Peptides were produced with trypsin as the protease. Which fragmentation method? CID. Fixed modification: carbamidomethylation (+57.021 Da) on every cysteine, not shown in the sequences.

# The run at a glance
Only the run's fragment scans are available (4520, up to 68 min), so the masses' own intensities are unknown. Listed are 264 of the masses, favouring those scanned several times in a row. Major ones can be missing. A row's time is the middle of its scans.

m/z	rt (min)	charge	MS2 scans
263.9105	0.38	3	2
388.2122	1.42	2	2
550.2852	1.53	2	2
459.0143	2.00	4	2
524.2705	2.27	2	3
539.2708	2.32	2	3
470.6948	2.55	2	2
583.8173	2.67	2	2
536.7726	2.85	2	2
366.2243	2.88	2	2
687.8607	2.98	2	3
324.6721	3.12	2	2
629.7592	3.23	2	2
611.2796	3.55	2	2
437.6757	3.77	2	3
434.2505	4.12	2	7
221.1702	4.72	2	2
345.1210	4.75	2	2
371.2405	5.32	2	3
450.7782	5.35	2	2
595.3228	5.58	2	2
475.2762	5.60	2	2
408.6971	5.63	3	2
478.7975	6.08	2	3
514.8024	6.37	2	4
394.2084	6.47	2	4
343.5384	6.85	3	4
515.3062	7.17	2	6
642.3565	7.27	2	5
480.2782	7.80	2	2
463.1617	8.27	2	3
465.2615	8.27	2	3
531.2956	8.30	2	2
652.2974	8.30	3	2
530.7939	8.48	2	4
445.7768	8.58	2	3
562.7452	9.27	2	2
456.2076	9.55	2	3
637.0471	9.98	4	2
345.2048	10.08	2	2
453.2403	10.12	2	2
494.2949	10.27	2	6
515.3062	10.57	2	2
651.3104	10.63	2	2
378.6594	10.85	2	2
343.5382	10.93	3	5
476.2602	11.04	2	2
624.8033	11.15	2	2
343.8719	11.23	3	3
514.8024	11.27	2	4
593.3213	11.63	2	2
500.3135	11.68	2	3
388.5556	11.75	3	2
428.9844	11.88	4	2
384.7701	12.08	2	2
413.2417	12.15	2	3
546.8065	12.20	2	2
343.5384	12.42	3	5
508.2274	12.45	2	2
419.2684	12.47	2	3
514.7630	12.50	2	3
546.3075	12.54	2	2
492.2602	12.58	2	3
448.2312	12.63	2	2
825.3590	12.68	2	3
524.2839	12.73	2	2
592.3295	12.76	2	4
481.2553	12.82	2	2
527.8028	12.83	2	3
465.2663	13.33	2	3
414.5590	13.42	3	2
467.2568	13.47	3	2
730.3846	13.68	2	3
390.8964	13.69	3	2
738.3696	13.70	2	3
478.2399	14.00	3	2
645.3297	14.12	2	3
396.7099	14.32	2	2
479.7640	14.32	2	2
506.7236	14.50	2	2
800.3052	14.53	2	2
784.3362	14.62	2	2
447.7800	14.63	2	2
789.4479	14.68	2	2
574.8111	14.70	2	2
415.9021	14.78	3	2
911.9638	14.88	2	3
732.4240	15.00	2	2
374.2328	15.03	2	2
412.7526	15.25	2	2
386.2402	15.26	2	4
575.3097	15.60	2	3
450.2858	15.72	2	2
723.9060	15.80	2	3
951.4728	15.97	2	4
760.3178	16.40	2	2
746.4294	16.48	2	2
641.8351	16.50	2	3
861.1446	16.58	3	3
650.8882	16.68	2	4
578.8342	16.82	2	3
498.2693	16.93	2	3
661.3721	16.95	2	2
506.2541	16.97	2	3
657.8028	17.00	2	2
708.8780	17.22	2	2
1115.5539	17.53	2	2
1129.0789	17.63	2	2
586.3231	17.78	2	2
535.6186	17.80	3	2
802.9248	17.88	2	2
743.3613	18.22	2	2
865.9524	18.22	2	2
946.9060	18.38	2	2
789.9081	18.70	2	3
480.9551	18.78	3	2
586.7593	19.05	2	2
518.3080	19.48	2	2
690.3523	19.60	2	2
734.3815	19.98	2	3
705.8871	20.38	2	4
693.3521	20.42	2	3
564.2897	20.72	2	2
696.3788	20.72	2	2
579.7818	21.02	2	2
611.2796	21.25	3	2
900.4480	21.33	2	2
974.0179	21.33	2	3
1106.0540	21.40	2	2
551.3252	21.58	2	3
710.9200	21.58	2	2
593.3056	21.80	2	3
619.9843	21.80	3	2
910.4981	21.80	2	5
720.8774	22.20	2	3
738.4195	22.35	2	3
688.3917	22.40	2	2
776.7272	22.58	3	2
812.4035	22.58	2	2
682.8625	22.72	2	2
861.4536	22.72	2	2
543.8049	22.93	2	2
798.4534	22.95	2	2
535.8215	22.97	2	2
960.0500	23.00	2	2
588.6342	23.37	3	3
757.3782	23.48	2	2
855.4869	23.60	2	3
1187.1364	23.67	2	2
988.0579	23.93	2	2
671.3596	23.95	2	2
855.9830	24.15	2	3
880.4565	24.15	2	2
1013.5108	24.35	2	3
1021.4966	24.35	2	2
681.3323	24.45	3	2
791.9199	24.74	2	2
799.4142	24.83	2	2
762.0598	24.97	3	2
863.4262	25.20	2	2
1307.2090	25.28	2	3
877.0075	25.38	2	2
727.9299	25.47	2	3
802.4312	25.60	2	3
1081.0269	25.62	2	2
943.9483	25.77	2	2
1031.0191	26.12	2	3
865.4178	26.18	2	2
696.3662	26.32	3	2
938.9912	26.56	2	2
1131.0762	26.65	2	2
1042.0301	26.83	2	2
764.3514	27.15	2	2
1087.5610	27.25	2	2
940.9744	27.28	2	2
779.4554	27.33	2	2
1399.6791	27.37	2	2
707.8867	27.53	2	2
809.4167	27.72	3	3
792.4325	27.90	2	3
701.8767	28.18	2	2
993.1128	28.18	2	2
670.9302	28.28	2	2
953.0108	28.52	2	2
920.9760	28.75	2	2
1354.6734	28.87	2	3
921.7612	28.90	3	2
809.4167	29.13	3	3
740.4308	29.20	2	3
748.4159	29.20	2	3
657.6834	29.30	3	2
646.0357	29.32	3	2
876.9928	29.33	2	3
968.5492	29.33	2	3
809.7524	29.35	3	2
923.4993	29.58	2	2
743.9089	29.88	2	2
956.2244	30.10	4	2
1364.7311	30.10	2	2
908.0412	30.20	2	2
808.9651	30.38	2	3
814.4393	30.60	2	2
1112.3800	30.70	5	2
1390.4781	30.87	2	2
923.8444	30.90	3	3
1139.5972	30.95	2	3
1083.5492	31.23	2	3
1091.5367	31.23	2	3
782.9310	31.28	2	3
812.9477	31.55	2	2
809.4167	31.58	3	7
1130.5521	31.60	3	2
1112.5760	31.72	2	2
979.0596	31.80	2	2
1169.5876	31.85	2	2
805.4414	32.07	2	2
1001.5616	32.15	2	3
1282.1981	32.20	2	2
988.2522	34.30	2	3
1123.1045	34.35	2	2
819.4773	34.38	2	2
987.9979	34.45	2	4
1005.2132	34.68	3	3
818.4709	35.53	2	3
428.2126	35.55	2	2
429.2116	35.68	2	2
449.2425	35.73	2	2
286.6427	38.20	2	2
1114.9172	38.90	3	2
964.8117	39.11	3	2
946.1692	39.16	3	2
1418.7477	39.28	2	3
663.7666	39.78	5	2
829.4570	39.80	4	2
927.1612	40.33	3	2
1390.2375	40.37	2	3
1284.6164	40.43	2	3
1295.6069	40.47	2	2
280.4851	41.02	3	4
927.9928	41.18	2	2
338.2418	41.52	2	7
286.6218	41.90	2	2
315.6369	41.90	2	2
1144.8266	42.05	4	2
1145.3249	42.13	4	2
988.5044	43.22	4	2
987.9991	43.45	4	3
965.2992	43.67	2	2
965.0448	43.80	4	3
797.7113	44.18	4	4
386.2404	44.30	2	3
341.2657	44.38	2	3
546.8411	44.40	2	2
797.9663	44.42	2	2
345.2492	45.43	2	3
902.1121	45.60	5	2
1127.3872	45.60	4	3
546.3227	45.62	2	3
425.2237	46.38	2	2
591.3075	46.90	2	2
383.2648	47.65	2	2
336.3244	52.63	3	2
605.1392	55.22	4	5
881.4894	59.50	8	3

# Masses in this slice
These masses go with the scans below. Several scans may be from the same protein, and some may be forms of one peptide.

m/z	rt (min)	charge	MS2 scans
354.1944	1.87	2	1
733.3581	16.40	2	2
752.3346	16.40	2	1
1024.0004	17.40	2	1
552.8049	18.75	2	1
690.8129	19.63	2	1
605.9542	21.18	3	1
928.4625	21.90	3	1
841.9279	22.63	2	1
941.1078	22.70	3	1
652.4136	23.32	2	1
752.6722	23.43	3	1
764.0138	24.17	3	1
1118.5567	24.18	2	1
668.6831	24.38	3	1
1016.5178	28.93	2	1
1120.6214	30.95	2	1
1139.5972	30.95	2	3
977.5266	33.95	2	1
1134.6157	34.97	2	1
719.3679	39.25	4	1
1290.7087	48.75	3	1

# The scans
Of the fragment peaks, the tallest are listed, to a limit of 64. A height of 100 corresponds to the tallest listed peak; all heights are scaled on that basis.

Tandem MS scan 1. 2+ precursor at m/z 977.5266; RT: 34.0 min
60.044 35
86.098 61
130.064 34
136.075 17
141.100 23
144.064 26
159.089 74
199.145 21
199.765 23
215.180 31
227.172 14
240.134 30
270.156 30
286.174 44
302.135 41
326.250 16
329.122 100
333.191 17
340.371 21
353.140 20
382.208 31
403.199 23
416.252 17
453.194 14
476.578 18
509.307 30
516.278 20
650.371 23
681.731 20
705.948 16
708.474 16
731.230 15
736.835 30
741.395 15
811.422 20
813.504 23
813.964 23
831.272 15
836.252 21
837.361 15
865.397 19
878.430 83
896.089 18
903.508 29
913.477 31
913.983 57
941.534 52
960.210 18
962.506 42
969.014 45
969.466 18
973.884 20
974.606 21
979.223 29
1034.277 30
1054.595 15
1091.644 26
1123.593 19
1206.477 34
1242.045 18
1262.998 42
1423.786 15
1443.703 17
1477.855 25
Ions assigned: none
Rank 1: no confident match

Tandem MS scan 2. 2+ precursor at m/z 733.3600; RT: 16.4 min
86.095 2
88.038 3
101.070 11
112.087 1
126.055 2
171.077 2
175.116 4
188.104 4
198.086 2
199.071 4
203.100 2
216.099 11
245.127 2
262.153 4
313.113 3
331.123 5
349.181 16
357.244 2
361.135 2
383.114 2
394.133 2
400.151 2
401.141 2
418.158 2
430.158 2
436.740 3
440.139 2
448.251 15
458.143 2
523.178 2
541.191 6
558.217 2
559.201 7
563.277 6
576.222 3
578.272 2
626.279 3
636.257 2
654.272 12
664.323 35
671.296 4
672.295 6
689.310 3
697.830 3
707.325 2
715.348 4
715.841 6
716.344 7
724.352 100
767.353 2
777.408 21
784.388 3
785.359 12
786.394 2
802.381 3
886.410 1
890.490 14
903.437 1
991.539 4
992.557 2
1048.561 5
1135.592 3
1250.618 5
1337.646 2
Ions assigned: 175.12 y1 +R, 262.15 y2 +S, 349.18 y3 +S, 448.25 y4 +V, 563.28 y5 +D, 664.32 y6 +T, 777.41 y7 +I, 890.49 y8 +L, 991.54 y9 +T, 1048.56 y10 +G, 1135.59 y11 +S, 1250.62 y12 +D, 1337.65 y13 +S, 216.10 b2 +QS, 331.12 b3 +D, 418.16 b4 +S, 576.22 b6 +GT, 689.31 b7 +L, 903.44 b9 +IT, 245.13 y2-NH3, 436.74 y8-H2O 2+, 198.09 b2-H2O, 199.07 b2-NH3, 313.11 b3-H2O, 558.22 b6-H2O, 559.20 b6-NH3, 671.30 b7-H2O, 784.39 b8-H2O, 785.36 b8-NH3, 886.41 b9-NH3, 101.07 a1, 188.10 a2, 724.35 prec-H2O 2+, 361.14 int(DSGT), 86.10 imm L/I, 88.04 imm D, 112.09 imm R-NH3
Rank 1: QSDSGTLITDVSSR - 99%

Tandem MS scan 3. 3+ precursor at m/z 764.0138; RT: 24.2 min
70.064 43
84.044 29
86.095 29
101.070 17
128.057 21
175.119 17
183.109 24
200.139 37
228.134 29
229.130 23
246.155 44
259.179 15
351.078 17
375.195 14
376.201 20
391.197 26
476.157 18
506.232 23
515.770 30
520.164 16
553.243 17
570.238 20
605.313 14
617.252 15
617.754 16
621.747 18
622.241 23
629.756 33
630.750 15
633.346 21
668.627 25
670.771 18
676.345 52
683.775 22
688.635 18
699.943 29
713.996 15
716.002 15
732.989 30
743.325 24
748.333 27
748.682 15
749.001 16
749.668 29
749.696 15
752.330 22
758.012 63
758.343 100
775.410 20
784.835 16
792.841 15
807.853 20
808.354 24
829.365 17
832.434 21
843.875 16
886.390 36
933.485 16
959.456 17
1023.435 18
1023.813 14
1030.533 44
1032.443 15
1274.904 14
Ions assigned: none
Rank 1: none found

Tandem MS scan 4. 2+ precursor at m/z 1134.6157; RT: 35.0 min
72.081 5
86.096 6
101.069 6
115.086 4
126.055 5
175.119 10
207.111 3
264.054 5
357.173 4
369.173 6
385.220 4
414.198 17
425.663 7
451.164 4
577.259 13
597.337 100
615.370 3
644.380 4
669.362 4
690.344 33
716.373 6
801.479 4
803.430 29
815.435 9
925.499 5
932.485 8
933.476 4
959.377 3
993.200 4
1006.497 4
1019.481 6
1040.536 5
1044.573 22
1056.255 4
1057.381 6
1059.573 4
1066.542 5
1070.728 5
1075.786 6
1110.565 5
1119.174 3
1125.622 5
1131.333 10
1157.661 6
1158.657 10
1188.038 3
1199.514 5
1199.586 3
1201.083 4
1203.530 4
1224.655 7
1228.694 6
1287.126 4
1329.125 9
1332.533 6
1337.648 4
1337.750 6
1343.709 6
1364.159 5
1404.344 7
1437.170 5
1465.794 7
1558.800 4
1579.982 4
Ions assigned: 175.12 y1 +R, 597.34 y5, 925.50 y8 +QSL, 1040.54 y9 +D, 1224.66 y11 +LA, 1337.75 y12 +I, 669.36 y12 2+, 1465.79 y13 +Q, 357.17 b3 +[+27.9949]-TVQ, 414.20 b4 +G, 577.26 b5 +Y, 690.34 b6 +L, 803.43 b7 +I, 1044.57 b9 +QI, 1157.66 b10 +L, 1228.69 b11 +A, 1343.71 b12 +D, 1558.80 b14 +QS, 385.22 y3-H2O, 1125.62 prec-H2O 2+, 72.08 imm V, 86.10 imm L/I
Rank 1: [+27.9949]-TVQGYLIQILADQSLPPEVR - 90%

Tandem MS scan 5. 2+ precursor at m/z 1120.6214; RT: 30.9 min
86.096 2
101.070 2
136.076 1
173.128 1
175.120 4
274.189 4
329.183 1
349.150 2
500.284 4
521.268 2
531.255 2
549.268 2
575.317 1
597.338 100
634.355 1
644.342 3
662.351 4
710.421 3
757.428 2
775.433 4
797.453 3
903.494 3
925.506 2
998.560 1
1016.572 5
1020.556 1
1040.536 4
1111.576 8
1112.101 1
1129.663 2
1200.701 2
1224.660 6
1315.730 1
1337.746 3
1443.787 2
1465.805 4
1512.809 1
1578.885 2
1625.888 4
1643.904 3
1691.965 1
Relative to scan 4, this peptide measures about 27.99 Da lighter. Recurring here: scan 4's y1, y5, y8, y9, y11, y12 and y13. Moved by the same mass: scan 4's b3 to 329.18, b5 to 549.27, b6 to 662.35, b7 to 775.43, b9 to 1016.57.
Ions assigned: 175.12 y1 +R, 274.19 y2 +V, 500.28 y4 +PE, 597.34 y5 +P, 710.42 y6 +L, 797.45 y7 +S, 925.51 y8 +Q, 1040.54 y9 +D, 1111.58 y10 +A, 1224.66 y11 +L, 1337.75 y12 +I, 1465.81 y13 +Q, 1578.89 y14 +I, 1691.97 y15 +L, 1020.56 y18 2+ +QGY, 329.18 b3 +TVQ, 549.27 b5 +GY, 662.35 b6 +L, 775.43 b7 +I, 903.49 b8 +Q, 1016.57 b9 +I, 1129.66 b10 +L, 1200.70 b11 +A, 1315.73 b12 +D, 1443.79 b13 +Q, 1643.90 b15 +SL, 531.26 b5-H2O, 644.34 b6-H2O, 757.43 b7-H2O, 998.56 b9-H2O, 1512.81 b14-H2O, 1625.89 b15-H2O, 173.13 a2, 634.36 a6, 1112.10 prec-NH3 2+, 349.15 int(QGY), 86.10 imm L/I, 101.07 imm Q, 136.08 imm Y
Rank 1: TVQGYLIQILADQSLPPEVR - 99%

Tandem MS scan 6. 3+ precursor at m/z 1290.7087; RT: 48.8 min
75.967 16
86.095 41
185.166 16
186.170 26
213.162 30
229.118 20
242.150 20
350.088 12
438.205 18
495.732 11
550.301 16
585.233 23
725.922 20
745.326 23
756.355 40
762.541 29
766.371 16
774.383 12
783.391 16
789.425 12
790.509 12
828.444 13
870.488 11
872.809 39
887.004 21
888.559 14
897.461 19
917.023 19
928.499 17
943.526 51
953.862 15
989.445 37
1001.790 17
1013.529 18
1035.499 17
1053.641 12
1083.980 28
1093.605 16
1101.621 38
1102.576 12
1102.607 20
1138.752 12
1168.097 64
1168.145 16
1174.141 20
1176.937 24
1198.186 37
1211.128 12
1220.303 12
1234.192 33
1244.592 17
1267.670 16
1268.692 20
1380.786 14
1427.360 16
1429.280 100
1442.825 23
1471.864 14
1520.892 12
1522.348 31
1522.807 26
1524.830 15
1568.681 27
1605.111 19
Ions assigned: none
Rank 1: none found

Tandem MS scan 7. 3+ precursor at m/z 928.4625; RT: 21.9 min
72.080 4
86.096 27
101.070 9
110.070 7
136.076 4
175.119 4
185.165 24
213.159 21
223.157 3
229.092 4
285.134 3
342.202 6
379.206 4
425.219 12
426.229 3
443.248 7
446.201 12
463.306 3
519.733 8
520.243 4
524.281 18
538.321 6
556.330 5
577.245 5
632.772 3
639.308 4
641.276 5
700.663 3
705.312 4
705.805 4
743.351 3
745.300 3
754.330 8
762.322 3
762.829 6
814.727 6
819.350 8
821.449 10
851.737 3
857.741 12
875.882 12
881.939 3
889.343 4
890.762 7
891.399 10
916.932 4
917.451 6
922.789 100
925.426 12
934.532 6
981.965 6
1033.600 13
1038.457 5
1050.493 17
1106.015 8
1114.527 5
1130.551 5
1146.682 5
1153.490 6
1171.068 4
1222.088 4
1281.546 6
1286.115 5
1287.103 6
Ions assigned: 175.12 y1 +R, 425.22 y3 +SY, 524.28 y4 +V, 639.31 y5 +D, 754.33 y6 +D, 891.40 y7 +H, 446.20 y7 2+, 1038.46 y8 +F, 519.73 y8 2+, 1153.49 y9 +D, 577.25 y9 2+, 1281.55 y10 +Q, 641.28 y10 2+, 705.31 y11 2+ +Q, 762.32 y12 2+ +N, 819.35 y13 2+ +N, 875.88 y14 2+ +L, 925.43 y15 2+ +V, 981.97 y16 2+ +I, 1050.49 y17 2+ +H, 1114.53 y18 2+ +Q, 1171.07 y19 2+ +L, 814.73 y20 3+ +T, 1286.12 y21 2+ +E, 857.74 y21 3+, 890.76 y22 3+ +V, 213.16 b2 +IV, 342.20 b3 +E, 443.25 b4 +T, 556.33 b5 +L, 821.45 b7 +QH, 934.53 b8 +I, 1033.60 b9 +V, 1146.68 b10 +L, 1130.55 b19 2+, 632.77 y10-NH3 2+, 1106.02 y18-NH3 2+, 538.32 b5-H2O, 185.17 a2, 922.79 prec-NH3 3+, 229.09 int(NN), 285.13 int(FH), 379.21 int(LQH), 72.08 imm V, 86.10 imm L/I, 101.07 imm Q, 110.07 imm H, 136.08 imm Y
Rank 1: IVETLQHIVLNNQQDFHDDVSYR - 99%

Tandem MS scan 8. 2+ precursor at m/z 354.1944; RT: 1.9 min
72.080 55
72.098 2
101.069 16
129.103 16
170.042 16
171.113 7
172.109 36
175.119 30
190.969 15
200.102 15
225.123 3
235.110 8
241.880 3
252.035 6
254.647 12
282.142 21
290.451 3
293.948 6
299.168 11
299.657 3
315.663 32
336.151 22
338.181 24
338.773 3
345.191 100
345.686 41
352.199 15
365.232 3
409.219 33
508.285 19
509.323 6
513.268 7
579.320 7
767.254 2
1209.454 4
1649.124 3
Ions assigned: 175.12 y1 +R, 338.18 y2 +Y, 409.22 y3 +A, 508.29 y4 +V, 254.65 y4 2+, 579.32 y5 +A, 200.10 b3 +GAA, 299.17 b4 +V, 352.20 b5-H2O, 101.07 a2, 172.11 a3, 345.19 prec-H2O 2+, 345.69 prec-NH3 2+, 171.11 int(AV), 72.08 imm V
Rank 1: GAAVAYR - 98%

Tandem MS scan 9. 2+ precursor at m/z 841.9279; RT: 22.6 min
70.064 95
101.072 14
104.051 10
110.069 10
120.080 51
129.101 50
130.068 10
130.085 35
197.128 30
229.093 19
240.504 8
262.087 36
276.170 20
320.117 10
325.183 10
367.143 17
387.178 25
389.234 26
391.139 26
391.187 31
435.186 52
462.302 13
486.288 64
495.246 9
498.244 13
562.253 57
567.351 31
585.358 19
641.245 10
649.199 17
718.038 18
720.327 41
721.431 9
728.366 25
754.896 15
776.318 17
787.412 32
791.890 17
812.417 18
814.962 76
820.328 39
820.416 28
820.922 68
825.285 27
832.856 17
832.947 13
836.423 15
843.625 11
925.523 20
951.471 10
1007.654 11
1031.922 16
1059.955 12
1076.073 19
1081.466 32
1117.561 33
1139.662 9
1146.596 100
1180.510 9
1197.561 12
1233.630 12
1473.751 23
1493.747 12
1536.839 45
Ions assigned: 389.23 y3 +IEK, 486.29 y4 +P, 585.36 y5 +V, 787.41 y7 +SD, 1146.60 y10 +PVY, 754.90 y13 2+ +SFK, 262.09 b2 +[+43.0058]-MS, 1197.56 b10, 129.10 y1-H2O, 130.09 y1-NH3, 567.35 y5-H2O, 391.14 b3-H2O, 1081.47 b9-NH3, 1180.51 b10-NH3, 70.06 imm P, 104.05 imm M, 120.08 imm F
Rank 1: [+43.0058]-MSFKPVYSDVPIEK - 70%

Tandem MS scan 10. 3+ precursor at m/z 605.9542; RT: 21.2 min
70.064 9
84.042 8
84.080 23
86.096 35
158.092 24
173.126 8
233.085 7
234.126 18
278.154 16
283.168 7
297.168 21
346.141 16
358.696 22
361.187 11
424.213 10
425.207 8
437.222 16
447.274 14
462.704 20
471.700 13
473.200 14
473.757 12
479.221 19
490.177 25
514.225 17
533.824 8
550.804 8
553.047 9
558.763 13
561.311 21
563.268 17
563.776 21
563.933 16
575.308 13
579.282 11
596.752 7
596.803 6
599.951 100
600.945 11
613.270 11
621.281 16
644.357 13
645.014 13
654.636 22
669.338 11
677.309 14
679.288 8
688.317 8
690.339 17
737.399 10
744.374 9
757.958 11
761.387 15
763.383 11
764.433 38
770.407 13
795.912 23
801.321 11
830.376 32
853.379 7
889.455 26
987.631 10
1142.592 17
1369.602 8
Ions assigned: 575.31 y5, 690.34 y6 +D, 761.39 y7 +A, 563.78 y10 2+ +HDL, 471.70 b8 2+, 621.28 b11 2+ +LAD, 158.09 y1-NH3, 462.70 b8-H2O 2+, 599.95 prec-H2O 3+, 70.06 imm P, 86.10 imm L/I
Rank 1: EALQPIHDLADEAISR + a calcium ion in place of two protons (+37.947 Da) (site open) - 40%

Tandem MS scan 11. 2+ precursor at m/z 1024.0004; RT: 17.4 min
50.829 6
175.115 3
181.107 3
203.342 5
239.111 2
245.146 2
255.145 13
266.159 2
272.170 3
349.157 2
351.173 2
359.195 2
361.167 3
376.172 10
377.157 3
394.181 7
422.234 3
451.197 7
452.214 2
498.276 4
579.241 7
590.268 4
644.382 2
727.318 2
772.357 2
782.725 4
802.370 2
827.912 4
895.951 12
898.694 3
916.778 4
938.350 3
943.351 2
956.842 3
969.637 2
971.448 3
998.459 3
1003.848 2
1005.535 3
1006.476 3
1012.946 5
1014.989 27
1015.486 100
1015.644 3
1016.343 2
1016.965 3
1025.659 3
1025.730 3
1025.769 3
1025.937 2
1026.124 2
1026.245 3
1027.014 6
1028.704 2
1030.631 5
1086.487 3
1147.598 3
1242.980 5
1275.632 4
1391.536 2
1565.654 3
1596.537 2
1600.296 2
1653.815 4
Ions assigned: 272.17 y2 +PR, 644.38 y6, 1005.54 y9 +MVM, 1147.60 y11 +AA, 1275.63 y12 +Q, 1653.82 y16, 895.95 y17 2+ +H, 394.18 b3 +QQH, 451.20 b4 +G, 772.36 b7 +PSH, 971.45 b9 +QA, 255.15 y2-NH3, 239.11 b2-H2O, 376.17 b3-H2O, 377.16 b3-NH3, 1014.99 prec-H2O 2+, 1015.49 prec-NH3 2+
Rank 1: QQHGPSHQAAMVMALTSPR - 99%

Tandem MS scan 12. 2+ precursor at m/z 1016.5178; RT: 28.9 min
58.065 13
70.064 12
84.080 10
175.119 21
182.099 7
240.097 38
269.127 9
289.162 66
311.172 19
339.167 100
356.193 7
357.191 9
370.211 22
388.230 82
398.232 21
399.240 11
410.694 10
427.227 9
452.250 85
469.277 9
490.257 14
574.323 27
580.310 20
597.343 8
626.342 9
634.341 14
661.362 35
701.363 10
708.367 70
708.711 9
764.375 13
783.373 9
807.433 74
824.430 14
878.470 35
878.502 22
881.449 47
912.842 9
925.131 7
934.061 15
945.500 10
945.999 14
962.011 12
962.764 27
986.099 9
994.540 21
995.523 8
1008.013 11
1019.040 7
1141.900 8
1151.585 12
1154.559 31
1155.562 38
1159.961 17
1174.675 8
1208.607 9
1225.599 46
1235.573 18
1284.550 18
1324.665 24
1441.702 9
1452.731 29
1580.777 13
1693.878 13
Ions assigned: 175.12 y1 +R, 289.16 y2 +N, 388.23 y3 +V, 574.32 y5 +SV, 661.36 y6 +S, 824.43 y7 +Y, 881.45 y8 +G, 994.54 y9 +L, 1154.56 y10 +C, 1225.60 y11 +A, 1324.67 y12 +V, 1452.73 y13 +Q, 1580.78 y14 +Q, 1693.88 y15 +L, 945.50 y17 2+ +PV, 240.10 b2 +[+27.9949]-NP, 339.17 b3 +V, 452.25 b4 +L, 580.31 b5 +Q, 708.37 b6 +Q, 807.43 b7 +V, 878.47 b8 +A, 1151.59 b10 +CL, 1208.61 b11 +G, 311.17 a3, 1008.01 prec-NH3 2+, 356.19 int(QQV), 427.23 int(QQVA), 469.28 int(VLQQ), 70.06 imm P, 946.00 y17 2+ iso1, 1155.56 y10 iso1
Rank 1: [+27.9949]-NPVLQQVACLGYSSVVNR - 90%

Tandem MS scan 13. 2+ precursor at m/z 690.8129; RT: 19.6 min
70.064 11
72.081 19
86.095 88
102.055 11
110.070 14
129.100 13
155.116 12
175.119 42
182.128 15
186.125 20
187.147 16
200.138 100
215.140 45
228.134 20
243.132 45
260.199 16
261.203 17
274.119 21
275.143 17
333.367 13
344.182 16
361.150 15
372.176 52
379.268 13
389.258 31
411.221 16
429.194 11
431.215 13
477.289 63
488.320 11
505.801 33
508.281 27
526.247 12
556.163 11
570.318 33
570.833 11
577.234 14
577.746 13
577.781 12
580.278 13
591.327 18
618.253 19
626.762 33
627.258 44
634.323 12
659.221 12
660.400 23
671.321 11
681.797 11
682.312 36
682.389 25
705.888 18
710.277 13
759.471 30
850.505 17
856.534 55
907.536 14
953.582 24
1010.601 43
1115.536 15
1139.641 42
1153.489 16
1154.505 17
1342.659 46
Ions assigned: none
Rank 1: none found

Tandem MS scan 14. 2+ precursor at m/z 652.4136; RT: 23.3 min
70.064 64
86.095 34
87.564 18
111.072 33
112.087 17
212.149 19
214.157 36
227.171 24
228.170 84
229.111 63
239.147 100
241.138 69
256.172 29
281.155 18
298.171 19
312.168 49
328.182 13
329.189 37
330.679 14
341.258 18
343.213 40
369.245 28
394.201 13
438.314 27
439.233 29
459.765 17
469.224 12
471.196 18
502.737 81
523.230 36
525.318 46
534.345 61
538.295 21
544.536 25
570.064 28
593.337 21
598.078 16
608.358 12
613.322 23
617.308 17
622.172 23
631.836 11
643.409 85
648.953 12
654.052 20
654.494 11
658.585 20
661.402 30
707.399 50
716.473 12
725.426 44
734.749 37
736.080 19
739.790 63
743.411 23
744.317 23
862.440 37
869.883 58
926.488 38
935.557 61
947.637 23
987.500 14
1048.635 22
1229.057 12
Ions assigned: 329.19 y3 +GPR, 525.32 y5 +PV, 725.43 y7 +SL, 935.56 y9 +PL, 1048.64 y10 +L, 256.17 b2 +VR, 312.17 y3-NH3, 707.40 y7-H2O, 459.77 y9-NH3 2+, 239.15 b2-NH3, 341.26 a3, 643.41 prec-H2O 2+, 298.17 int(PLS), 70.06 imm P, 86.10 imm L/I
Rank 1: VRLPLSLPVGPR - 65%

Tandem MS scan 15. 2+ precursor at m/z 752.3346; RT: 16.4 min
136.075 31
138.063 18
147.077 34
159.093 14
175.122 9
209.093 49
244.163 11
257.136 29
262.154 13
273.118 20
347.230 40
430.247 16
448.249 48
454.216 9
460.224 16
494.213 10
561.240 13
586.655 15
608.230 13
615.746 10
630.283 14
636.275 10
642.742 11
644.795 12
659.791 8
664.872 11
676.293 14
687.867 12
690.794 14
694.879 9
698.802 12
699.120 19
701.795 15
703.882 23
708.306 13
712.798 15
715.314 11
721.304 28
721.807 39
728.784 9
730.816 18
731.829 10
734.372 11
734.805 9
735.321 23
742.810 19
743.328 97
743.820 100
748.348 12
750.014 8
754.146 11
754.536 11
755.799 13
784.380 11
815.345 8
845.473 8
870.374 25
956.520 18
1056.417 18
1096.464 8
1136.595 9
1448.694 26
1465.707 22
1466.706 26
Ions assigned: none
Rank 1: no peptide assigned

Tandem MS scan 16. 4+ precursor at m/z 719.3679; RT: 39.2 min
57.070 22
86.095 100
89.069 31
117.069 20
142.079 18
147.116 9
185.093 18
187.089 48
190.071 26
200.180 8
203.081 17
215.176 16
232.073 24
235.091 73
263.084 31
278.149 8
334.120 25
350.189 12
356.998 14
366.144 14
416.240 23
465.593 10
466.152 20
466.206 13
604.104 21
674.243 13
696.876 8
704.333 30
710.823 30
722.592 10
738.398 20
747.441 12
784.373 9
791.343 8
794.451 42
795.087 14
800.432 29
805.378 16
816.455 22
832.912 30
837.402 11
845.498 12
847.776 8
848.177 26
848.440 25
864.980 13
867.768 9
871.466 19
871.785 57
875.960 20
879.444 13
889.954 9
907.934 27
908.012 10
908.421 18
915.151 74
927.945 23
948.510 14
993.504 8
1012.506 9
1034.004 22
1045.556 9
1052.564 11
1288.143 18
Ions assigned: none
Rank 1: no peptide assigned

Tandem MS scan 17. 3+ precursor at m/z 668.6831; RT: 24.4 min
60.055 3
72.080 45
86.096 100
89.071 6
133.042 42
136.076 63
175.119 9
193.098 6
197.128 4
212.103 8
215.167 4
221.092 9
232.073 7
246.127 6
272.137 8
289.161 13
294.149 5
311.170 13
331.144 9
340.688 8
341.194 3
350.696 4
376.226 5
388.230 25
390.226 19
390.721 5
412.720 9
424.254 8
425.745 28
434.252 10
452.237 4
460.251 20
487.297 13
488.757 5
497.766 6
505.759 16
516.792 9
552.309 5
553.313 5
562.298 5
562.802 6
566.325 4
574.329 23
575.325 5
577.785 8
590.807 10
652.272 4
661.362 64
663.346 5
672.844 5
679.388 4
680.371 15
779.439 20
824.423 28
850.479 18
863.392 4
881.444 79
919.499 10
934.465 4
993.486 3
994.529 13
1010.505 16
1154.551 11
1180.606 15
Against scan 12, the neutral mass is about 27.99 Da lighter. The peaks in common include that scan's y2, y3, y5, y6, y7, y8, y9 and y10. Moved by the same mass: scan 12's b2 to 212.10, b3 to 311.17, b4 to 424.25, b5 to 552.31, b6 to 680.37.
Ions assigned: 175.12 y1 +R, 289.16 y2 +N, 388.23 y3 +V, 487.30 y4 +V, 574.33 y5 +S, 661.36 y6 +S, 824.42 y7 +Y, 412.72 y7 2+, 881.44 y8 +G, 994.53 y9 +L, 497.77 y9 2+, 1154.55 y10 +C, 577.79 y10 2+, 212.10 b2 +NP, 311.17 b3 +V, 424.25 b4 +L, 552.31 b5 +Q, 680.37 b6 +Q, 779.44 b7 +V, 850.48 b8 +A, 1010.51 b9 +C, 1180.61 b11 +LG, 272.14 y2-NH3, 488.76 y9-H2O 2+, 663.35 b6-NH3, 993.49 b9-NH3, 193.10 int(GY-CO), 197.13 int(PV), 221.09 int(GY), 232.07 int(AC), 331.14 int(VAC), 566.33 int(PVLQQ), 72.08 imm V, 86.10 imm L/I, 133.04 imm C(cam), 136.08 imm Y
Rank 1: NPVLQQVACLGYSSVVNR - 98%

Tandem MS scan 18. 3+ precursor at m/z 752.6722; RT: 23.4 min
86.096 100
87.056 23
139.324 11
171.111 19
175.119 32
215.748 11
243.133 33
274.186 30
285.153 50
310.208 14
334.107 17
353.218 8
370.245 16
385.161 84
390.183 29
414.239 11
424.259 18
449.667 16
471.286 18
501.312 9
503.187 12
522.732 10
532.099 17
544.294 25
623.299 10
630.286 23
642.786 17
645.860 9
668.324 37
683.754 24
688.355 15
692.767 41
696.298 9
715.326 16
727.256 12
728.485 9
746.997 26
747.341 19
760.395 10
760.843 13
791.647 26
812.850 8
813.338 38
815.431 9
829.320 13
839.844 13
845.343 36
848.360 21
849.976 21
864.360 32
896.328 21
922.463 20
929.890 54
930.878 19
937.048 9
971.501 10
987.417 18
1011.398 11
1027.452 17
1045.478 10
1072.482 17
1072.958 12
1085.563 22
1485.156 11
Ions assigned: 175.12 y1 +R, 274.19 y2 +V, 501.31 y4 +NI, 1085.56 y9, 623.30 y10 2+ +C, 812.85 y13 2+ +PE[+37.9469]D, 848.36 y14 2+ +A, 929.89 y15 2+ +Y, 171.11 b2 +IG, 285.15 b3 +N, 1011.40 b9, 370.25 y3-NH3, 971.50 y8-NH3, 839.84 y14-NH3 2+, 747.00 prec-NH3 3+, 86.10 imm L/I, 87.06 imm N
Rank 1: IGNIYAPEDCPDLCVNIVR and a calcium ion in place of two protons (+37.947 Da), position not fixed by the fragments - 90%

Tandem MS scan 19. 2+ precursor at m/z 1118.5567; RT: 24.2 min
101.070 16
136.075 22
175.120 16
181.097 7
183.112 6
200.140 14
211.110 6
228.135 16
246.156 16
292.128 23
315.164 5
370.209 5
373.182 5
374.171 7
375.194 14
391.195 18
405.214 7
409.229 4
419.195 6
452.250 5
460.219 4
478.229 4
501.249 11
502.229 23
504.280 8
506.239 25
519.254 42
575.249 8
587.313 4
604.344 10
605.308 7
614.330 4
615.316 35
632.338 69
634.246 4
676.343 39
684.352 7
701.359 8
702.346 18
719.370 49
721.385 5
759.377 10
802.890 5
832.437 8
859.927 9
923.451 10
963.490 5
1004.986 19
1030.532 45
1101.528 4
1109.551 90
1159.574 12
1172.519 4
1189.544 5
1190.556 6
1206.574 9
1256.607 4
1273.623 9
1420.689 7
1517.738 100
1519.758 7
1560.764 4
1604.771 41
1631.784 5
Ions assigned: 175.12 y1 +R, 246.16 y2 +A, 375.19 y3 +E, 506.24 y4 +M, 605.31 y5 +V, 676.34 y6 +A, 832.44 y8 +GV, 1030.53 y10 +PT, 1159.57 y11 +E, 1273.62 y12 +N, 1420.69 y13 +F, 1517.74 y14 +P, 759.38 y14 2+, 1604.77 y15 +S, 802.89 y15 2+, 923.45 y17 2+ +QI, 1004.99 y18 2+ +Y, 228.14 b2 +QV, 391.20 b3 +Y, 519.25 b4 +Q, 632.34 b5 +I, 719.37 b6 +S, 963.49 b8 +PF, 1206.57 b10 +NE, 1560.76 b14, 1631.78 b15 +A, 1256.61 y12-NH3, 211.11 b2-NH3, 373.18 b3-H2O, 374.17 b3-NH3, 501.25 b4-H2O, 502.23 b4-NH3, 614.33 b5-H2O, 615.32 b5-NH3, 701.36 b6-H2O, 702.35 b6-NH3, 1189.54 b10-NH3, 101.07 a1, 200.14 a2, 604.34 a5, 1109.55 prec-H2O 2+, 292.13 int(YQ), 405.21 int(YQI), 504.28 int(VYQI), 136.08 imm Y, 1190.56 b10-NH3 iso1
Rank 1: QVYQISPFNEPTGVAVMEAR - 99%

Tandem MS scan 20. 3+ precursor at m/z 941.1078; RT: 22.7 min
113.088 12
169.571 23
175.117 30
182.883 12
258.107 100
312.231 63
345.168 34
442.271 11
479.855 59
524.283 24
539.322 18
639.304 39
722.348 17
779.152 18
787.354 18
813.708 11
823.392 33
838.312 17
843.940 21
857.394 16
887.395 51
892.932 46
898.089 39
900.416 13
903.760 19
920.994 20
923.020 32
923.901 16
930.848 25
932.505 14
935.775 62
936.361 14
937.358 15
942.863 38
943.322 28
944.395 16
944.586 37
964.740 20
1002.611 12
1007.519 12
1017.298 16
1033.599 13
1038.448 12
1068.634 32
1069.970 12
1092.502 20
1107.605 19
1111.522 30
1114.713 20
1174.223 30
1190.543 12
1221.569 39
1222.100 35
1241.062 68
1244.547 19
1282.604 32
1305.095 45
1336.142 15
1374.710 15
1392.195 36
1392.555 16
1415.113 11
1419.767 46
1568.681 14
Ions assigned: 175.12 y1 +R, 524.28 y4 +VSY, 639.30 y5 +D, 1038.45 y8 +FHD, 838.31 y13 2+, 944.40 y15 2+ +VL, 1305.10 y21 2+, 1033.60 b9, 1190.54 b20-NH3 2+
Rank 1: IVETLQHIVLNNQQDFHDDVSYR plus a calcium ion in place of two protons (+37.947 Da), site not determined - 40%

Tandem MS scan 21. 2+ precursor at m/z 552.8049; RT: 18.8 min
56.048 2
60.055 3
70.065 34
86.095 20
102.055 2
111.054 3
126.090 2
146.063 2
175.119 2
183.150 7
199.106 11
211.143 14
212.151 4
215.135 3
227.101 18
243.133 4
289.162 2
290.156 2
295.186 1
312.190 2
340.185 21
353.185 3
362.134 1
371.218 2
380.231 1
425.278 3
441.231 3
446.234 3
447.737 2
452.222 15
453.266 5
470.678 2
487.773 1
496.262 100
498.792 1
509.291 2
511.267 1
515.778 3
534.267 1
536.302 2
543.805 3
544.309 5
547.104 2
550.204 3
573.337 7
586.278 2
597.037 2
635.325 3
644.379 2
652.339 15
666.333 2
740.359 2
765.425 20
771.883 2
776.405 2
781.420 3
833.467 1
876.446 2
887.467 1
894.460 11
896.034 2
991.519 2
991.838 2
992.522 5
Ions assigned: 175.12 y1 +R, 289.16 y2 +N, 452.22 y3 +Y, 652.34 y5 +TV, 765.43 y6 +L, 894.46 y7 +E, 447.74 y7 2+, 991.52 y8 +P, 496.26 y8 2+, 211.14 b2 +LP, 340.19 b3 +E, 453.27 b4 +L, 534.27 y4-NH3, 876.45 y7-H2O, 536.30 b5-H2O, 183.15 a2, 312.19 a3, 425.28 a4, 543.81 prec-H2O 2+, 199.11 int(PE-CO), 227.10 int(PE), 243.13 int(EL), 441.23 int(PELT), 70.07 imm P, 86.10 imm L/I, 102.06 imm E
Rank 1: LPELTVYNR - 99%

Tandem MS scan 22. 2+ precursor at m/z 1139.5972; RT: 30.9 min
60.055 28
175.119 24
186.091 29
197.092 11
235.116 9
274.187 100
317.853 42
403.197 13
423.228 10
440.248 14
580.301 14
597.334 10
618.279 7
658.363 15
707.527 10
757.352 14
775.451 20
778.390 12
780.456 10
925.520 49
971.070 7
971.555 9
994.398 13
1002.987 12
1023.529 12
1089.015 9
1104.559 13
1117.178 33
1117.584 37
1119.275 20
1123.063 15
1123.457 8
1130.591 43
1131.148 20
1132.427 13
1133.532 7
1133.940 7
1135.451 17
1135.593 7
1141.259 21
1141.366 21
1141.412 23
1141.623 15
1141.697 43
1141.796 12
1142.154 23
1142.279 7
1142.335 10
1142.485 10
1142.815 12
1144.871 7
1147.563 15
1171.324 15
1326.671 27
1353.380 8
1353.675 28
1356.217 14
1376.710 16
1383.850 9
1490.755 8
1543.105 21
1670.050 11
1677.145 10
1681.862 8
Ions assigned: 175.12 y1 +R, 778.39 y6, 1376.71 y11, 1490.76 y12 +N, 580.30 b6, 1681.86 y14-NH3, 1130.59 prec-H2O 2+
Rank 1: NPLPTGAHNESIRLGVRMCR - 40%

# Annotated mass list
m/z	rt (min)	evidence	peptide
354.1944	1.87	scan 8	GAAVAYR
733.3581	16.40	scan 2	QSDSGTLITDVSSR
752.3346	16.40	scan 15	not assigned
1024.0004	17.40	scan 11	QQHGPSHQAAMVMALTSPR
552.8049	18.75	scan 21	LPELTVYNR
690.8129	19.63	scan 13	not assigned
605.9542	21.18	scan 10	EALQPIHDLADEAISR with a calcium ion in place of two protons (+37.947 Da) (unlocalised) (only a guess)
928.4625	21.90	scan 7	IVETLQHIVLNNQQDFHDDVSYR
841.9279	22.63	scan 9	[+43.0058]-MSFKPVYSDVPIEK (uncertain)
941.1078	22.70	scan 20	IVETLQHIVLNNQQDFHDDVSYR plus a calcium ion in place of two protons (+37.947 Da), site not determined (only a guess)
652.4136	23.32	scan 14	VRLPLSLPVGPR (uncertain)
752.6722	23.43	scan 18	IGNIYAPEDCPDLCVNIVR with a calcium ion in place of two protons (+37.947 Da); the site is not settled
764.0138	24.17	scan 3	not assigned
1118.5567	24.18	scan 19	QVYQISPFNEPTGVAVMEAR
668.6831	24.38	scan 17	NPVLQQVACLGYSSVVNR
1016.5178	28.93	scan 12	[+27.9949]-NPVLQQVACLGYSSVVNR
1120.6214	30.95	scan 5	TVQGYLIQILADQSLPPEVR
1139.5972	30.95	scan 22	NPLPTGAHNESIRLGVRMCR (only a guess)
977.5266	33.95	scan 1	not assigned
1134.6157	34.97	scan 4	[+27.9949]-TVQGYLIQILADQSLPPEVR
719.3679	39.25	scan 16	not assigned
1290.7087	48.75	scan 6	not assigned